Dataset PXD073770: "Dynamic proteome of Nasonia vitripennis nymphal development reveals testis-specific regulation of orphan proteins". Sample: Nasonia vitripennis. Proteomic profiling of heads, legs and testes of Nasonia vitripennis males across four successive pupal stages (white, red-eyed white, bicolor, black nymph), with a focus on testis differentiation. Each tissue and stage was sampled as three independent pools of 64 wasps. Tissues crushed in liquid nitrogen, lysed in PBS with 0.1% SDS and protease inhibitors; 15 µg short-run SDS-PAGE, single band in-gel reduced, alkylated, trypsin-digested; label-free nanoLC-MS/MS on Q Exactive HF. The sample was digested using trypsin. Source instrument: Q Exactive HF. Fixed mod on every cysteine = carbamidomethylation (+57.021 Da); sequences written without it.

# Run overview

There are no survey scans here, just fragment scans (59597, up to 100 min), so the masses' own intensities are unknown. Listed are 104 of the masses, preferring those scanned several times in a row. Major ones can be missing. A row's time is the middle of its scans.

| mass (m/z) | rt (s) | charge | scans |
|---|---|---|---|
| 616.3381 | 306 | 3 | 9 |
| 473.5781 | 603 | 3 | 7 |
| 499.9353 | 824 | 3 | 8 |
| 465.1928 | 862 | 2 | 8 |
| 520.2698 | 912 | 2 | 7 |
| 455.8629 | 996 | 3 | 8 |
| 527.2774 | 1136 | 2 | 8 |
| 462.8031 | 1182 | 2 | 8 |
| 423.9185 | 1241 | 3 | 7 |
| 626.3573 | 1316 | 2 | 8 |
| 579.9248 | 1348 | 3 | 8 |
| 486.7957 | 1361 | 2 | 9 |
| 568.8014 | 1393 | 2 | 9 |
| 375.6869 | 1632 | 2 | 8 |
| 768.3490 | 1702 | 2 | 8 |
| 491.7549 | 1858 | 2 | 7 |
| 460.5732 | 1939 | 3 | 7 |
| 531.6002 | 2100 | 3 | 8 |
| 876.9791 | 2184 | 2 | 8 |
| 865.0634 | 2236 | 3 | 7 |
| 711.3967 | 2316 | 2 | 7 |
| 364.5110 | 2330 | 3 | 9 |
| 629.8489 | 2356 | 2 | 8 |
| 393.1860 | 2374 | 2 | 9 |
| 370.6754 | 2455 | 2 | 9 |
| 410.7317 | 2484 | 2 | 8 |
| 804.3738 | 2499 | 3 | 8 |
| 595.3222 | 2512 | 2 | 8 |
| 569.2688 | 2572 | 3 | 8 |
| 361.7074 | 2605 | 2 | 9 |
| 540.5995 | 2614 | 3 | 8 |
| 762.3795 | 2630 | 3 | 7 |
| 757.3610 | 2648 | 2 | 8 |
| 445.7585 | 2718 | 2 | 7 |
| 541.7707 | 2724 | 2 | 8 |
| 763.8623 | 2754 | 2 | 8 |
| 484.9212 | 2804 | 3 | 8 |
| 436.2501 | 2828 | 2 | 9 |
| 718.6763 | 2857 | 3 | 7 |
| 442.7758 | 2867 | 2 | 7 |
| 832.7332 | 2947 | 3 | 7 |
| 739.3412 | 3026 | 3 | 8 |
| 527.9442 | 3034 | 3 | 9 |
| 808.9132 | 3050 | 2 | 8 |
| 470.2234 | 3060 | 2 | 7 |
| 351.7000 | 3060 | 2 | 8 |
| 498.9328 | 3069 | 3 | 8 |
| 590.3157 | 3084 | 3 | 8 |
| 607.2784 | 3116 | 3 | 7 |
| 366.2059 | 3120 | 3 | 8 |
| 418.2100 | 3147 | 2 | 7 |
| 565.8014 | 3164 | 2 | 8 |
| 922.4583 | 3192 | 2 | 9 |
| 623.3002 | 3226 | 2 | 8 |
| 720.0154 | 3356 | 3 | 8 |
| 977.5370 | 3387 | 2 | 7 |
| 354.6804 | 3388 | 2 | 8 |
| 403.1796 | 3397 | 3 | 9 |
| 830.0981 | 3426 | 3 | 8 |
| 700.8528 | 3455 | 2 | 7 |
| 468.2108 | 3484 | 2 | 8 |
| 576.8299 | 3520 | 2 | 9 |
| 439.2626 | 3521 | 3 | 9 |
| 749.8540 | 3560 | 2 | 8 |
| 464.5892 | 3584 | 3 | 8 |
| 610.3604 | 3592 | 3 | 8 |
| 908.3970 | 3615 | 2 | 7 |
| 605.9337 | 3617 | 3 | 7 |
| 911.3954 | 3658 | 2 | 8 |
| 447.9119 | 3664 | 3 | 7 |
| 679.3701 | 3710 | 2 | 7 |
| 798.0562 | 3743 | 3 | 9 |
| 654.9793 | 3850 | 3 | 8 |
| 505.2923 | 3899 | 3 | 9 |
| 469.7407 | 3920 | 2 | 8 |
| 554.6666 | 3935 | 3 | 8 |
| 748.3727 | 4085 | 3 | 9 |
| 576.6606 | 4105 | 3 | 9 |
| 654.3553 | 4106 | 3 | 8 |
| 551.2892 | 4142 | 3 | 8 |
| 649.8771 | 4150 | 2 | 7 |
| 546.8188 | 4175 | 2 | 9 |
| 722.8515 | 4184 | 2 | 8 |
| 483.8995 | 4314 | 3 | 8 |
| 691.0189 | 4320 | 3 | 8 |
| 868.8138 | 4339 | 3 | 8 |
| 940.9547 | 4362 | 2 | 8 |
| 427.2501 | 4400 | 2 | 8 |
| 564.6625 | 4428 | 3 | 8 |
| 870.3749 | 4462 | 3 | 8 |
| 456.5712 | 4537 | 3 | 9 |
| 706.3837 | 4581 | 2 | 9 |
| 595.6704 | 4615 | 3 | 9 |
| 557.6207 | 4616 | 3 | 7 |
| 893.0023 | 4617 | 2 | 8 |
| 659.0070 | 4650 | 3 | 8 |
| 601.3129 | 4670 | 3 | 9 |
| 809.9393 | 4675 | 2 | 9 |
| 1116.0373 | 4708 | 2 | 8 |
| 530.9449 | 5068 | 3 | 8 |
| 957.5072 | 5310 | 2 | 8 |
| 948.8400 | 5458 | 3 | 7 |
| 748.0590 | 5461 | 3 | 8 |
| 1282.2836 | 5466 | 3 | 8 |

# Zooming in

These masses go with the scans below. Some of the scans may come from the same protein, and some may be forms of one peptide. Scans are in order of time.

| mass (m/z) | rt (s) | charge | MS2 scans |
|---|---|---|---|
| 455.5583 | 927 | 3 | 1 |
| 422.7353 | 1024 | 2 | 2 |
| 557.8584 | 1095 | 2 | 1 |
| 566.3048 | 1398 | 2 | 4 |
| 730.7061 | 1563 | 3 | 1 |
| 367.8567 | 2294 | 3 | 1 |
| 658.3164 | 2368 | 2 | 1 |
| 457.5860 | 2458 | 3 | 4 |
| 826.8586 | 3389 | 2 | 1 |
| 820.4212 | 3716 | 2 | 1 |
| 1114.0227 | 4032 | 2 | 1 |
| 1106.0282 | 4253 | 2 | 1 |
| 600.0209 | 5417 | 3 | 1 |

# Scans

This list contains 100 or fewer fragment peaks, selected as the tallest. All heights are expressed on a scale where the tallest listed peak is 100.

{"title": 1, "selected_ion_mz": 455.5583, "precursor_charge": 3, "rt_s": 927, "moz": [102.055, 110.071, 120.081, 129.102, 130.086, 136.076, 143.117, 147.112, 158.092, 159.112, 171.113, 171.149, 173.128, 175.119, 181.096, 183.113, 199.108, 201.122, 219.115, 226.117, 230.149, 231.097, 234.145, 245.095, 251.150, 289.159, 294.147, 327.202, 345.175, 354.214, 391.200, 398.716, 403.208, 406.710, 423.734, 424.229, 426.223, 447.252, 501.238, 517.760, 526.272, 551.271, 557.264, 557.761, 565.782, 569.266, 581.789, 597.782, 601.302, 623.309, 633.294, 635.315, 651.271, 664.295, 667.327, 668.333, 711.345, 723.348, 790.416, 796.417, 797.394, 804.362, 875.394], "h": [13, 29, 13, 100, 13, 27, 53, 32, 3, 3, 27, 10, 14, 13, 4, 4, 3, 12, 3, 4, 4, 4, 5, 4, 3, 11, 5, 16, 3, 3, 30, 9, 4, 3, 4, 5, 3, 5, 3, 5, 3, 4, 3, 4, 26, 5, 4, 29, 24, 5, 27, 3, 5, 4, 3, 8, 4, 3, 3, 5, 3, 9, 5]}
Possible sequences:
1) VAGGNDKQGFPM[Oxidation]K (confident)
Source protein: 40S ribosomal protein S6 (100118087, A0A7M7G153)
Fragment annotation: 147.112 is y1, 294.147 is y2, 391.200 is y3, 723.348 is y6, 426.223 is y7^2+, 569.266 is y10^2+, 597.782 is y11^2+, 633.294 is y12^2+, 171.113 is b2, 129.102 is y1-18, 130.086 is y1-17, 230.149 is y2-64, 327.202 is y3-64, 565.782 is y11-64^2+, 601.302 is y12-64^2+, 143.117 is a2, 120.081 is imm(F)

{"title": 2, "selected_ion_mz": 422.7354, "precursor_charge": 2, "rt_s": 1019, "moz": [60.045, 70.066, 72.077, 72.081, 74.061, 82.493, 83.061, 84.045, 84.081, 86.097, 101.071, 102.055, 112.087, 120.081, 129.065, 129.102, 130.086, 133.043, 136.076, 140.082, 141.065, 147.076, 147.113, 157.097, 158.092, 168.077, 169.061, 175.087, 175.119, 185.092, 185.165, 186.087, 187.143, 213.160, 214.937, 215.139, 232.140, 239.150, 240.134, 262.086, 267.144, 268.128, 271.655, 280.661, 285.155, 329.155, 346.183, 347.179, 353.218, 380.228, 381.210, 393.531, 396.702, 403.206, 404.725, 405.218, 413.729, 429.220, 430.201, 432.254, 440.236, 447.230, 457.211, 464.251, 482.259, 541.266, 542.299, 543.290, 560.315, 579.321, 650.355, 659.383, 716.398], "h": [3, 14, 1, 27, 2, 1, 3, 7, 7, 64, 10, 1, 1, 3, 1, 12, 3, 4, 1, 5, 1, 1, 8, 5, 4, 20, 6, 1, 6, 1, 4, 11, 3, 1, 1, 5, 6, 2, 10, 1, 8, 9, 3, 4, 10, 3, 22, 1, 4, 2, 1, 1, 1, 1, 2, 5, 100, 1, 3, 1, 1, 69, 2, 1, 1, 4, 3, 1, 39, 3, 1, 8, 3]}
Possible sequences:
1) QGVLTNGR (confident)
Source protein: 40S ribosomal protein S6 (100118087, A0A7M7G153)
Fragment annotation: 175.119 is y1, 232.140 is y2, 346.183 is y3, 447.230 is y4, 560.315 is y5, 280.661 is y5^2+, 659.383 is y6, 716.398 is y7, 186.087 is b2, 285.155 is b3, 329.155 is y3-17, 429.220 is y4-18, 430.201 is y4-17, 542.299 is y5-18, 543.290 is y5-17, 271.655 is y5-18^2+, 168.077 is b2-18, 169.061 is b2-17, 267.144 is b3-18, 268.128 is b3-17, 380.228 is b4-18, 381.210 is b4-17, 482.259 is b5-17, 101.071 is a1, 158.092 is a2, 413.729 is parent-18^2+, 129.102 is int GV-28, 157.097 is int GV, 185.165 is int VL-28, 187.143 is int LT-28, 213.160 is int VL, 215.139 is int LT, 72.081 is imm(V), 74.061 is imm(T), 84.045 is imm(Q-17), 86.097 is imm(L/I), 112.087 is imm(R-17)

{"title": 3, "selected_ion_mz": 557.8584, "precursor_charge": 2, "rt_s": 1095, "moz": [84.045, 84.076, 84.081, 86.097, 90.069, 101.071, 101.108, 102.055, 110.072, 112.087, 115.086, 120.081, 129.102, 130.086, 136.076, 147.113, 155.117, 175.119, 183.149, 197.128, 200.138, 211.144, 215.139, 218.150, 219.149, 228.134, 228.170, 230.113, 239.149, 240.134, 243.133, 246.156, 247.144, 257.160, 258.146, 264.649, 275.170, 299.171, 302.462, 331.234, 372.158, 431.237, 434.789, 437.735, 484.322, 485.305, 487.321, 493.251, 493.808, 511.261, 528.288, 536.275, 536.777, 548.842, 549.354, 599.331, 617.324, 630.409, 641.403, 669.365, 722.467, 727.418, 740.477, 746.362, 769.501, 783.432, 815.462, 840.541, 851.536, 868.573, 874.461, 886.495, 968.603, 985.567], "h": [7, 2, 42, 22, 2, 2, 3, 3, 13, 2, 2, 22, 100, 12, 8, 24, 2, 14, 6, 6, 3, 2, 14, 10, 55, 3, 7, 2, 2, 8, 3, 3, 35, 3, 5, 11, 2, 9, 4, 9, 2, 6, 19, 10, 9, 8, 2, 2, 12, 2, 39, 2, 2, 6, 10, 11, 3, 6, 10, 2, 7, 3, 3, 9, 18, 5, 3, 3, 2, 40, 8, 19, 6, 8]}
Possible sequences:
1) FVVKRPIQK (confident)
Source protein: 40S ribosomal protein S6 (100118087, A0A7M7G153)
Fragment annotation: 147.113 is y1, 275.170 is y2, 485.305 is y4, 641.403 is y5, 769.501 is y6, 868.573 is y7, 434.789 is y7^2+, 484.322 is y8^2+, 247.144 is b2, 630.409 is b5, 840.541 is b7, 968.603 is b8, 129.102 is y1-18, 130.086 is y1-17, 257.160 is y2-18, 258.146 is y2-17, 851.536 is y7-17, 219.149 is a2, 84.045 is imm(Q-17), 84.081 is imm(K-17), 86.097 is imm(L/I), 101.071 is imm(Q), 101.108 is imm(K), 112.087 is imm(R-17), 120.081 is imm(F)

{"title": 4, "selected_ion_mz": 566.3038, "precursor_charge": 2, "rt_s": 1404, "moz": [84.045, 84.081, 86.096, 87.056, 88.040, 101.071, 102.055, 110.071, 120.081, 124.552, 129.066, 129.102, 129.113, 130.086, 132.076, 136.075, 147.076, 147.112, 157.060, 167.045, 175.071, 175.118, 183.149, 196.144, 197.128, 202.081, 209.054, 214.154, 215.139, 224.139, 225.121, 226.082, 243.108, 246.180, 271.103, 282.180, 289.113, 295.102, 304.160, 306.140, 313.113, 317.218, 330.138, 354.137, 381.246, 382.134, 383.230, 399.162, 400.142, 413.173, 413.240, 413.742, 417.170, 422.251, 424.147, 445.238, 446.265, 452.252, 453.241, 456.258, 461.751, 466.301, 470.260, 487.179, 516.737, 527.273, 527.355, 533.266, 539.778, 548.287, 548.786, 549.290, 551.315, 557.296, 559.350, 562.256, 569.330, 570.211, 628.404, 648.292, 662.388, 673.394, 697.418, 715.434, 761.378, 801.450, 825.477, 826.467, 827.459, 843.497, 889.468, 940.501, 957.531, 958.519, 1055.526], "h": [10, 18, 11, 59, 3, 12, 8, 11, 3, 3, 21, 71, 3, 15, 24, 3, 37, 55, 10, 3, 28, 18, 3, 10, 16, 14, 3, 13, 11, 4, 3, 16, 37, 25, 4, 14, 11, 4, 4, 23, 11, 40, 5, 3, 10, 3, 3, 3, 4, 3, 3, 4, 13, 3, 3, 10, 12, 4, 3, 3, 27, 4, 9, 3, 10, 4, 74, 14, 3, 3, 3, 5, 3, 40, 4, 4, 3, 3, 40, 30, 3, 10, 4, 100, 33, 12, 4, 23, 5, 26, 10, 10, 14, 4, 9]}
Possible sequences:
1) SSNQSTPIAVK (confident)
Source protein: 40S ribosomal protein S6 (100118087, A0A7M7G153)
Fragment annotation: 147.112 is y1, 246.180 is y2, 317.218 is y3, 527.355 is y5, 628.404 is y6, 715.434 is y7, 843.497 is y8, 422.251 is y8^2+, 957.531 is y9, 175.071 is b2, 289.113 is b3, 417.170 is b4, 129.102 is y1-18, 130.086 is y1-17, 697.418 is y7-18, 825.477 is y8-18, 826.467 is y8-17, 413.240 is y8-18^2+, 413.742 is y8-17^2+, 940.501 is y9-17, 470.260 is y9-18^2+, 157.060 is b2-18, 271.103 is b3-18, 399.162 is b4-18, 400.142 is b4-17, 487.179 is b5-17, 147.076 is a2, 557.296 is parent-18^2+, 202.081 is int SN, 243.108 is int NQ, 282.180 is int PIA, 330.138 is int SNQ, 381.246 is int PIAV, 383.230 is int TPIA, 84.045 is imm(Q-17), 84.081 is imm(K-17), 86.096 is imm(L/I), 87.056 is imm(N), 101.071 is imm(Q)

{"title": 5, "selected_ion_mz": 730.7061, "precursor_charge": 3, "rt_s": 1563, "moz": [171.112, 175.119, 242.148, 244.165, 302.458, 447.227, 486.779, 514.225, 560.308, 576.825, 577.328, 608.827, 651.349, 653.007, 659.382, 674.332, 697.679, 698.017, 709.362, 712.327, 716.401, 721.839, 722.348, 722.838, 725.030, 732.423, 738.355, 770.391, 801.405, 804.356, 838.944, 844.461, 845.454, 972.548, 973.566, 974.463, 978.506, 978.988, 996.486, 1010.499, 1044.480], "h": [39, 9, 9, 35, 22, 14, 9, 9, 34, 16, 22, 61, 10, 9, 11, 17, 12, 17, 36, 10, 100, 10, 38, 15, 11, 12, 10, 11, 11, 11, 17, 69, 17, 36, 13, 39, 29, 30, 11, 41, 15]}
Relative to scan 1, this peptide measures about 825.44 Da heavier. Shared peaks include that scan's b2. Shifted by that mass, divided by the ion's charge: scan 1's y1 to 972.548 (y9 here), y7^2+ to 838.944 (y15^2+ here), y11^2+ to 1010.499 (y19^2+ here).
Possible sequences:
1) VAGGNDKQGFPM[Oxidation]KQGVLTNGR (confident)
Source protein: 40S ribosomal protein S6 (100118087, A0A7M7G153)
Fragment annotation: 175.119 is y1, 447.227 is y4, 560.308 is y5, 659.382 is y6, 716.401 is y7, 844.461 is y8, 972.548 is y9, 486.779 is y9^2+, 608.827 is y11^2+, 838.944 is y15^2+, 1010.499 is y19^2+, 697.679 is y20^3+, 171.112 is b2, 514.225 is b6, 770.391 is b8, 974.463 is b10, 576.825 is y11-64^2+, 978.506 is y19-64^2+, 725.030 is parent-17^3+, 577.328 is y11-64^2+ 13C, 698.017 is y20^3+ 13C

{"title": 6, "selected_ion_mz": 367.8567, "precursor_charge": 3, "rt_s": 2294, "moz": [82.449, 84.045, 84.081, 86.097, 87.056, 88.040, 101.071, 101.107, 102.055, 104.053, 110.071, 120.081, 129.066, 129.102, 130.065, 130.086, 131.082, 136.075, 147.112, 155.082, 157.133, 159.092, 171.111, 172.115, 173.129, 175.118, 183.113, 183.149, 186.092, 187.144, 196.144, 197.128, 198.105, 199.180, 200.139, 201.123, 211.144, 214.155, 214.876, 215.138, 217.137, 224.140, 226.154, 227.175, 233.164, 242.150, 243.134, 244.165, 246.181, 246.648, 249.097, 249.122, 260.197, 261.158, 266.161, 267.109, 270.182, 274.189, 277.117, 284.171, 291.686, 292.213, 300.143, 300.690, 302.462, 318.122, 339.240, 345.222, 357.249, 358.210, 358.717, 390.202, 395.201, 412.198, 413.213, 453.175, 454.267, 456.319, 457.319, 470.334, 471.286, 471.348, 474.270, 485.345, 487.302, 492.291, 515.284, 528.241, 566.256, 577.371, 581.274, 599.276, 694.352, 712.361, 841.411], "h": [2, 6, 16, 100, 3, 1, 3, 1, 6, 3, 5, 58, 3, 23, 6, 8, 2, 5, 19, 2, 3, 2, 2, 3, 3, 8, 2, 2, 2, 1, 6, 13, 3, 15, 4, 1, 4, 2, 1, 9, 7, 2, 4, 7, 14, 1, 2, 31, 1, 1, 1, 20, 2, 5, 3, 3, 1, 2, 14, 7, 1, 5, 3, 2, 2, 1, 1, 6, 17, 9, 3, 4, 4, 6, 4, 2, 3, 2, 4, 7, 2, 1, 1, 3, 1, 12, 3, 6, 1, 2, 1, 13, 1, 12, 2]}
Possible sequences:
1) LFEIADEHK (confident)
Source protein: 40S ribosomal protein S6 (100118087, A0A7M7G153)
Fragment annotation: 147.112 is y1, 284.171 is y2, 413.213 is y3, 528.241 is y4, 599.276 is y5, 300.143 is y5^2+, 712.361 is y6, 841.411 is y7, 261.158 is b2, 390.202 is b3, 129.102 is y1-18, 130.086 is y1-17, 266.161 is y2-18, 395.201 is y3-18, 198.105 is y3-18^2+, 694.352 is y6-18, 412.198 is y7-18^2+, 233.164 is a2, 215.138 is int EI-28, 243.134 is int EI, 249.097 is int EH-18, 249.122 is int FE-28, 267.109 is int EH, 277.117 is int FE, 453.175 is int ADEH, 84.045 is imm(E-18), 84.081 is imm(K-17), 86.097 is imm(L/I), 88.040 is imm(D), 101.107 is imm(K), 102.055 is imm(E), 110.071 is imm(H), 120.081 is imm(F)

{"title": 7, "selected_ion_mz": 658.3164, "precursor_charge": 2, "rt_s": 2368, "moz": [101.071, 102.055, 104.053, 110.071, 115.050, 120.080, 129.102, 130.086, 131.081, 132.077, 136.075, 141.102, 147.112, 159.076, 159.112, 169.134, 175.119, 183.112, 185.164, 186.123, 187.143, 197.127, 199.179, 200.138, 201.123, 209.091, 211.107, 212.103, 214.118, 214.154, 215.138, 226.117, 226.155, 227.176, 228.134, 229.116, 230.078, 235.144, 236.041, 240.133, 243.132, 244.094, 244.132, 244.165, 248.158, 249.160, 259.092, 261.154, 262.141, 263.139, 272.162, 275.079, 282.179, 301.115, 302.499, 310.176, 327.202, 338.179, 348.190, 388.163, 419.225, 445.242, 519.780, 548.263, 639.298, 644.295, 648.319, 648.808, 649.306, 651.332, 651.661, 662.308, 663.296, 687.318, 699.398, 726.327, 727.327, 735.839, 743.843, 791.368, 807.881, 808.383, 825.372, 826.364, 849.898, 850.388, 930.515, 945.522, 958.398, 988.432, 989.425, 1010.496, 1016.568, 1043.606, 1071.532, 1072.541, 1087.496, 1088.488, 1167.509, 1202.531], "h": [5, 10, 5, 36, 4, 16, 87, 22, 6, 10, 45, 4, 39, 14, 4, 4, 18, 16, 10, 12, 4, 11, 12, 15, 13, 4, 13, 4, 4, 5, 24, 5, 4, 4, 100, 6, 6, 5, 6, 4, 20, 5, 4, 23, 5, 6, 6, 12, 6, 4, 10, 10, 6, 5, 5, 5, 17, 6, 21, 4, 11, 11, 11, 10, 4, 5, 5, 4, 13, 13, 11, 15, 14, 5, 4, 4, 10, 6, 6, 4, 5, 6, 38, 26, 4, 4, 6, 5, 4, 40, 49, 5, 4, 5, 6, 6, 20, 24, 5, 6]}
Possible sequences:
1) INVYYNEASGGK at M+1 (fairly confident)
Source protein: Tubulin beta chain (A0A7M7QCZ5)
Fragment annotation: 147.112 is y1, 261.154 is y3, 348.190 is y4, 419.225 is y5, 548.263 is y6, 662.308 is y7, 825.372 is y8, 988.432 is y9, 1087.496 is y10, 228.134 is b2, 327.202 is b3, 129.102 is y1-18, 130.086 is y1-17, 186.123 is y2-18, 644.295 is y7-18, 211.107 is b2-17, 310.176 is b3-17, 200.138 is a2, 648.808 is parent-18^2+, 649.306 is parent-17^2+, 102.055 is imm(E), 136.075 is imm(Y)

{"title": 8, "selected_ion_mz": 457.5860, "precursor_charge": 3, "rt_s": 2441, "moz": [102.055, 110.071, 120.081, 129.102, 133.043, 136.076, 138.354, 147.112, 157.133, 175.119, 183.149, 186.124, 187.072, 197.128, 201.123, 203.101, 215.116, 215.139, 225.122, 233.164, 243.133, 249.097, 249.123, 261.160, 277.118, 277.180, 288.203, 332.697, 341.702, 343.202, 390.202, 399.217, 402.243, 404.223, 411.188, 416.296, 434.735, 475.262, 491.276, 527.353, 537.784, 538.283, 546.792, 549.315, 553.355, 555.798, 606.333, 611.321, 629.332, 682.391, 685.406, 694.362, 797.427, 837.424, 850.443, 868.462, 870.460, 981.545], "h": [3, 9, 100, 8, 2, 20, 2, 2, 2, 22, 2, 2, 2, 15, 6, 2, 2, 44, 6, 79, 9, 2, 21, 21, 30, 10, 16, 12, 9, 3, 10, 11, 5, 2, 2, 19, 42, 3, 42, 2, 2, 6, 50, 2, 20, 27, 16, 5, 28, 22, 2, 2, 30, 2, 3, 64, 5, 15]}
Against scan 6, this peptide measures about 269.19 Da heavier. Shared peaks include that scan's b2 and b3. Shifted by that mass, divided by the ion's charge: that scan's y1 to 416.296 (y3 here), y2 to 553.355 (y4 here), y4 to 797.427 (y6 here), y5 to 868.462 (y7 here), y5^2+ to 434.735 (y7^2+ here).
Possible sequences:
1) LFEIADEHKLR (confident)
Source protein: 40S ribosomal protein S6 (100118087, A0A7M7G153)
Fragment annotation: 175.119 is y1, 288.203 is y2, 416.296 is y3, 553.355 is y4, 277.180 is y4^2+, 341.702 is y5^2+, 797.427 is y6, 399.217 is y6^2+, 868.462 is y7, 434.735 is y7^2+, 981.545 is y8, 491.276 is y8^2+, 555.798 is y9^2+, 629.332 is y10^2+, 261.160 is b2, 390.202 is b3, 332.697 is y5-18^2+, 546.792 is y9-18^2+, 233.164 is a2, 187.072 is int AD, 215.139 is int EI-28, 225.122 is int EI-18, 243.133 is int EI, 249.123 is int FE-28, 277.118 is int FE, 102.055 is imm(E), 110.071 is imm(H), 120.081 is imm(F)

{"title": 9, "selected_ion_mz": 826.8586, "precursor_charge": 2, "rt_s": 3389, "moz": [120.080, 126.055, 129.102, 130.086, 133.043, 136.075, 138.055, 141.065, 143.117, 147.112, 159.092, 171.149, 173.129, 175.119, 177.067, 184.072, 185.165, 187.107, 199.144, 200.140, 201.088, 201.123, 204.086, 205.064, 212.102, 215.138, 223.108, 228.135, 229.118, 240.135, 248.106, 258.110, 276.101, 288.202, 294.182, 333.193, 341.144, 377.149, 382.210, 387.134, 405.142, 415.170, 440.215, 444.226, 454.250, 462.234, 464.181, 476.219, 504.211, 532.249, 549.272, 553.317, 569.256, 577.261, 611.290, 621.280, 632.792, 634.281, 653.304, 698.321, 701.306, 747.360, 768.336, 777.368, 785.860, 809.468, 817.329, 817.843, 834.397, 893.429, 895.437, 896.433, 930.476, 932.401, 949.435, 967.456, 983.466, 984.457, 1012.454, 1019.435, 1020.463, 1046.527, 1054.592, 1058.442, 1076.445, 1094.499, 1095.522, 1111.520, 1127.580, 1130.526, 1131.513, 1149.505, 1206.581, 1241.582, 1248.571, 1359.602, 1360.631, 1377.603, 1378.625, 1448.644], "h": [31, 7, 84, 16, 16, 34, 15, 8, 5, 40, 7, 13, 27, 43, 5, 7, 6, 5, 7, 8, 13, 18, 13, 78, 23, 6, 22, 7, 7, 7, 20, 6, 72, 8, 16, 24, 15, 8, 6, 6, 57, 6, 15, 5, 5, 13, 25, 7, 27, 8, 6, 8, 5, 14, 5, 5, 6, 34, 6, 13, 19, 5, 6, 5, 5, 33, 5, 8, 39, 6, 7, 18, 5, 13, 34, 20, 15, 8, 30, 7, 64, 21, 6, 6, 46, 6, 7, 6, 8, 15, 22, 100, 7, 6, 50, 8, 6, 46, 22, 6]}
Possible sequences:
1) M[Oxidation]GAEVEADSLGDEWK (confident)
Source protein: 40S ribosomal protein S6 (100118087, A0A7M7G153)
Fragment annotation: 147.112 is y1, 333.193 is y2, 462.234 is y3, 577.261 is y4, 634.281 is y5, 747.360 is y6, 834.397 is y7, 949.435 is y8, 1020.463 is y9, 1149.505 is y10, 1248.571 is y11, 1377.603 is y12, 1448.644 is y13, 205.064 is b2, 276.101 is b3, 405.142 is b4, 504.211 is b5, 1019.435 is b10, 1076.445 is b11, 129.102 is y1-18, 130.086 is y1-17, 444.226 is y3-18, 932.401 is y8-17, 1359.602 is y12-18, 141.065 is b2-64, 212.102 is b3-64, 341.144 is b4-64, 387.134 is b4-18, 440.215 is b5-64, 569.256 is b6-64, 1012.454 is b11-64, 1058.442 is b11-18, 177.067 is a2, 248.106 is a3, 377.149 is a4, 476.219 is a5, 817.843 is parent-18^2+, 173.129 is int SL-28, 201.088 is int AE, 201.123 is int SL, 229.118 is int EV, 258.110 is int GAE, 159.092 is imm(W)

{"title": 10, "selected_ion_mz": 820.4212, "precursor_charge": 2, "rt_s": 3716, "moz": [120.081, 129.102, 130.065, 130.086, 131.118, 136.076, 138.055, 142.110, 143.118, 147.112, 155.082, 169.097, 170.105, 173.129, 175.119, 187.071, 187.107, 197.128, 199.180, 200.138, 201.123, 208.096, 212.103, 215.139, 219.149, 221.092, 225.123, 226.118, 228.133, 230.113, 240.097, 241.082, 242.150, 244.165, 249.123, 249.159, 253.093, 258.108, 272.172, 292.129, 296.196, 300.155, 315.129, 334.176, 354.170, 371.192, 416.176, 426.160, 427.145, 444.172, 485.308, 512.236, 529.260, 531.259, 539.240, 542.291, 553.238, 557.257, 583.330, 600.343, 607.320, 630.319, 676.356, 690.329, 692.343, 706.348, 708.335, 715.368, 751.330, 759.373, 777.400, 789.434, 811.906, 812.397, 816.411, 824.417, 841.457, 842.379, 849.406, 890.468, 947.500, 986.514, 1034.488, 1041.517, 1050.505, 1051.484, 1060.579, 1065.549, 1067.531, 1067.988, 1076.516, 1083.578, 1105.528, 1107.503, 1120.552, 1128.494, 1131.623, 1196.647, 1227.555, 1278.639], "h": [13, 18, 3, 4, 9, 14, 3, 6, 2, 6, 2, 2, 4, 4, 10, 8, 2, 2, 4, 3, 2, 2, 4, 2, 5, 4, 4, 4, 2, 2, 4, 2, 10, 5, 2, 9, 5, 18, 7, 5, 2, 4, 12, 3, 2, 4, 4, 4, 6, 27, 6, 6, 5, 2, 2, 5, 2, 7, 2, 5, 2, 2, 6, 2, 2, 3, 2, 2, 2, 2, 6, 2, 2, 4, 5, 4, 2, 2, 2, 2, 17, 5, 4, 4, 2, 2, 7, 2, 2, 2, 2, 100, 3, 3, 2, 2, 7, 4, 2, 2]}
Possible sequences:
1) GEQEIPGLTDTNIPR (confident)
Source protein: 40S ribosomal protein S6 (100118087, A0A7M7G153)
Fragment annotation: 175.119 is y1, 272.172 is y2, 600.343 is y5, 715.368 is y6, 816.411 is y7, 986.514 is y9, 1083.578 is y10, 542.291 is y10^2+, 1196.647 is y11, 187.071 is b2, 315.129 is b3, 444.172 is b4, 557.257 is b5, 824.417 is b8, 583.330 is y5-17, 1065.549 is y10-18, 426.160 is b4-18, 427.145 is b4-17, 539.240 is b5-18, 416.176 is a4, 529.260 is a5, 811.906 is parent-17^2+, 371.192 is int QEI

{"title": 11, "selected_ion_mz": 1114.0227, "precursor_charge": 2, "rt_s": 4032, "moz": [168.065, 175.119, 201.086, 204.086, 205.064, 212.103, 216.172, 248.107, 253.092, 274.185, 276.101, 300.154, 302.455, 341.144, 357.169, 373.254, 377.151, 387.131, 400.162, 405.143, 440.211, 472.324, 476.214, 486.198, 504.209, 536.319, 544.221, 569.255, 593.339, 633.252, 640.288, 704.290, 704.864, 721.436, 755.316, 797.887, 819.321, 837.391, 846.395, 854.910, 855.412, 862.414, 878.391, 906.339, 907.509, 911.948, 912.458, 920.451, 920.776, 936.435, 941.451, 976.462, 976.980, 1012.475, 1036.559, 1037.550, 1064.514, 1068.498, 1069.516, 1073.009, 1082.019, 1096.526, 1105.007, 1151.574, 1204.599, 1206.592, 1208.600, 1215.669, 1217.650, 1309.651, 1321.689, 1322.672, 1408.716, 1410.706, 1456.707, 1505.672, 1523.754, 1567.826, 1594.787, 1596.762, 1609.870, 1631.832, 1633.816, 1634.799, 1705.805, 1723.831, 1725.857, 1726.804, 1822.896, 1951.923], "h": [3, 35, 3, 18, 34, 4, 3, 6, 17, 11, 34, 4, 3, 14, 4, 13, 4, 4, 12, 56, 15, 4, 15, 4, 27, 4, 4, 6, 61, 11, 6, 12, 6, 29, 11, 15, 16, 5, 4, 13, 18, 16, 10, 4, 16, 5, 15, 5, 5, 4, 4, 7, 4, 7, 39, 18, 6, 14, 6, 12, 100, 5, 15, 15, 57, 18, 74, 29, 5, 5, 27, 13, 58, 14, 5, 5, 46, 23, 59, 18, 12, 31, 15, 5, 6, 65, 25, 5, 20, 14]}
Compared with scan 9, the neutral mass is about 574.33 Da heavier. Recurring here: that scan's b2, b3, b4 and b5. Shifted by that mass: that scan's y1 to 721.436 (y6 here), y2 to 907.509 (y7 here), y3 to 1036.559 (y8 here), y4 to 1151.574 (y9 here), y5 to 1208.600 (y10 here).
Possible sequences:
1) M[Oxidation]GAEVEADSLGDEWKGYVVR (confident)
Source protein: 40S ribosomal protein S6 (100118087, A0A7M7G153)
Fragment annotation: 175.119 is y1, 274.185 is y2, 373.254 is y3, 536.319 is y4, 593.339 is y5, 721.436 is y6, 907.509 is y7, 1036.559 is y8, 1151.574 is y9, 1208.600 is y10, 1321.689 is y11, 1408.716 is y12, 704.864 is y12^2+, 1523.754 is y13, 1594.787 is y14, 797.887 is y14^2+, 1723.831 is y15, 862.414 is y15^2+, 1822.896 is y16, 911.948 is y16^2+, 1951.923 is y17, 976.462 is y17^2+, 205.064 is b2, 276.101 is b3, 405.143 is b4, 504.209 is b5, 633.252 is b6, 704.290 is b7, 819.321 is b8, 906.339 is b9, 1705.805 is y15-18, 212.103 is b3-64, 341.144 is b4-64, 387.131 is b4-18, 440.211 is b5-64, 486.198 is b5-18, 569.255 is b6-64, 640.288 is b7-64, 755.316 is b8-64, 248.107 is a3, 377.151 is a4, 476.214 is a5, 1082.019 is parent-64^2+, 1105.007 is parent-18^2+, 201.086 is int AE, 300.154 is int AEV

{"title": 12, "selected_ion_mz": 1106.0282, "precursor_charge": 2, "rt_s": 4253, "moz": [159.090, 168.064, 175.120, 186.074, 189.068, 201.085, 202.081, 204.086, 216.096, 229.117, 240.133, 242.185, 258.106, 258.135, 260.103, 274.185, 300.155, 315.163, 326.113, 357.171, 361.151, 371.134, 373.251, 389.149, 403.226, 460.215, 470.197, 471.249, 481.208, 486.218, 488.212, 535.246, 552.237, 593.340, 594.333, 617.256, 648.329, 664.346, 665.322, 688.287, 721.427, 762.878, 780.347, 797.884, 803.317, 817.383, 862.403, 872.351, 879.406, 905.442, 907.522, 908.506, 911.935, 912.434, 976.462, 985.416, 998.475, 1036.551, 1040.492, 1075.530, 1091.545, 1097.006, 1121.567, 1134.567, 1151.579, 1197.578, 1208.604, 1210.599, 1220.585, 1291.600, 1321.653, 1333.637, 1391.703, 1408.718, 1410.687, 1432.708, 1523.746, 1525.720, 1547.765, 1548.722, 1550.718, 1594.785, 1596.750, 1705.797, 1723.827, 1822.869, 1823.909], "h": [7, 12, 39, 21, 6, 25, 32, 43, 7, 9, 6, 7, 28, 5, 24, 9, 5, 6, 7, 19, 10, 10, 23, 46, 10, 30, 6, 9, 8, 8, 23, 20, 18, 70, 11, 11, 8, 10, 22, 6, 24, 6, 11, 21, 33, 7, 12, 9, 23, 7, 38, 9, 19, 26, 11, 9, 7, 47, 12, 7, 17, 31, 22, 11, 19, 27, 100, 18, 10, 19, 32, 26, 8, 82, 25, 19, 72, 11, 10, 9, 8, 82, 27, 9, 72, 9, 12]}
Against scan 11, the neutral mass is about 15.99 Da lighter. Shared peaks include that scan's y13, y14, y14^2+, y15, y15^2+, y16, y16^2+ and y17^2+. Moved by the same mass: scan 11's b3 to 260.103, b4 to 389.149, b5 to 488.212, b6 to 617.256, b7 to 688.287.
Possible sequences:
1) MGAEVEADSLGDEWKGYVVR (confident)
Source protein: 40S ribosomal protein S6 (100118087, A0A7M7G153)
Fragment annotation: 175.120 is y1, 274.185 is y2, 373.251 is y3, 593.340 is y5, 721.427 is y6, 907.522 is y7, 1036.551 is y8, 1151.579 is y9, 1208.604 is y10, 1321.653 is y11, 1408.718 is y12, 1523.746 is y13, 1594.785 is y14, 797.884 is y14^2+, 1723.827 is y15, 862.403 is y15^2+, 1822.869 is y16, 911.935 is y16^2+, 976.462 is y17^2+, 1040.492 is y19^2+, 189.068 is b2, 260.103 is b3, 389.149 is b4, 488.212 is b5, 617.256 is b6, 688.287 is b7, 803.317 is b8, 1134.567 is y9-17, 1391.703 is y12-17, 1705.797 is y15-18, 371.134 is b4-18, 470.197 is b5-18, 872.351 is b9-18, 985.416 is b10-18, 361.151 is a4, 1097.006 is parent-18^2+, 201.085 is int AE, 229.117 is int EV, 258.106 is int GAE, 300.155 is int AEV, 357.171 is int GAEV, 159.090 is imm(W), 912.434 is y16^2+ 13C

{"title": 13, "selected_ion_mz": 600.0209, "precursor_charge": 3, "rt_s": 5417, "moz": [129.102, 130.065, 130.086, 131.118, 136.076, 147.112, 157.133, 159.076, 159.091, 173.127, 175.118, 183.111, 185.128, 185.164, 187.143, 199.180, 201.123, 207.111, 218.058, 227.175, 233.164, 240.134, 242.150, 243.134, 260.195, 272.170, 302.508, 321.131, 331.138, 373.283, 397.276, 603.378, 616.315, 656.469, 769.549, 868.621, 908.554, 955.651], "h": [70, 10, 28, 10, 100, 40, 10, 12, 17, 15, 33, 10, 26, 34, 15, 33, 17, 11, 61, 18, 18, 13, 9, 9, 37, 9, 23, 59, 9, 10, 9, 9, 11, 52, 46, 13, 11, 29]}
Possible sequences:
1) GCIVDANLSVLALVIIK (confident)
Source protein: 40S ribosomal protein S6 (100118087, A0A7M7G153)
Fragment annotation: 147.112 is y1, 260.195 is y2, 373.283 is y3, 187.143 is y3^2+, 656.469 is y6, 769.549 is y7, 868.621 is y8, 955.651 is y9, 218.058 is b2, 331.138 is b3, 129.102 is y1-18, 130.086 is y1-17, 397.276 is int VLAL

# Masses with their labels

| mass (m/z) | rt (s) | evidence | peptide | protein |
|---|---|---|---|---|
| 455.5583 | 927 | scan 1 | VAGGNDKQGFPM[Oxidation]K | 40S ribosomal protein S6 (A0A7M7G153) |
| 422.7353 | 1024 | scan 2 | QGVLTNGR | 40S ribosomal protein S6 (A0A7M7G153) |
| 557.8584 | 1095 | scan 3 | FVVKRPIQK | 40S ribosomal protein S6 (A0A7M7G153) |
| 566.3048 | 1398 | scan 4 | SSNQSTPIAVK | 40S ribosomal protein S6 (A0A7M7G153) |
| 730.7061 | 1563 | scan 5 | VAGGNDKQGFPM[Oxidation]KQGVLTNGR | 40S ribosomal protein S6 (A0A7M7G153) |
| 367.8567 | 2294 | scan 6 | LFEIADEHK | 40S ribosomal protein S6 (A0A7M7G153) |
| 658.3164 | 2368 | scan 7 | INVYYNEASGGK at M+1 | Tubulin beta chain (A0A7M7QCZ5) |
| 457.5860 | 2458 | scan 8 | LFEIADEHKLR | 40S ribosomal protein S6 (A0A7M7G153) |
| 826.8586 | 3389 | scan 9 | M[Oxidation]GAEVEADSLGDEWK | 40S ribosomal protein S6 (A0A7M7G153) |
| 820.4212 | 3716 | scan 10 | GEQEIPGLTDTNIPR | 40S ribosomal protein S6 (A0A7M7G153) |
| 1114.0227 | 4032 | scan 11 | M[Oxidation]GAEVEADSLGDEWKGYVVR | 40S ribosomal protein S6 (A0A7M7G153) |
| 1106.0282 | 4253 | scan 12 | MGAEVEADSLGDEWKGYVVR | 40S ribosomal protein S6 (A0A7M7G153) |
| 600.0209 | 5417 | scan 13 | GCIVDANLSVLALVIIK | 40S ribosomal protein S6 (A0A7M7G153) |

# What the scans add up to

- Scans 1, 2, 3, 4, 5, 6, 8, 9, 10, 11, 12 and 13: 11 peptides of 40S ribosomal protein S6 (100118087, A0A7M7G153). These scans cover residues 15-25, 32-72, 99-115, 117-131, 156-164 and 241-251 of its 251 residues.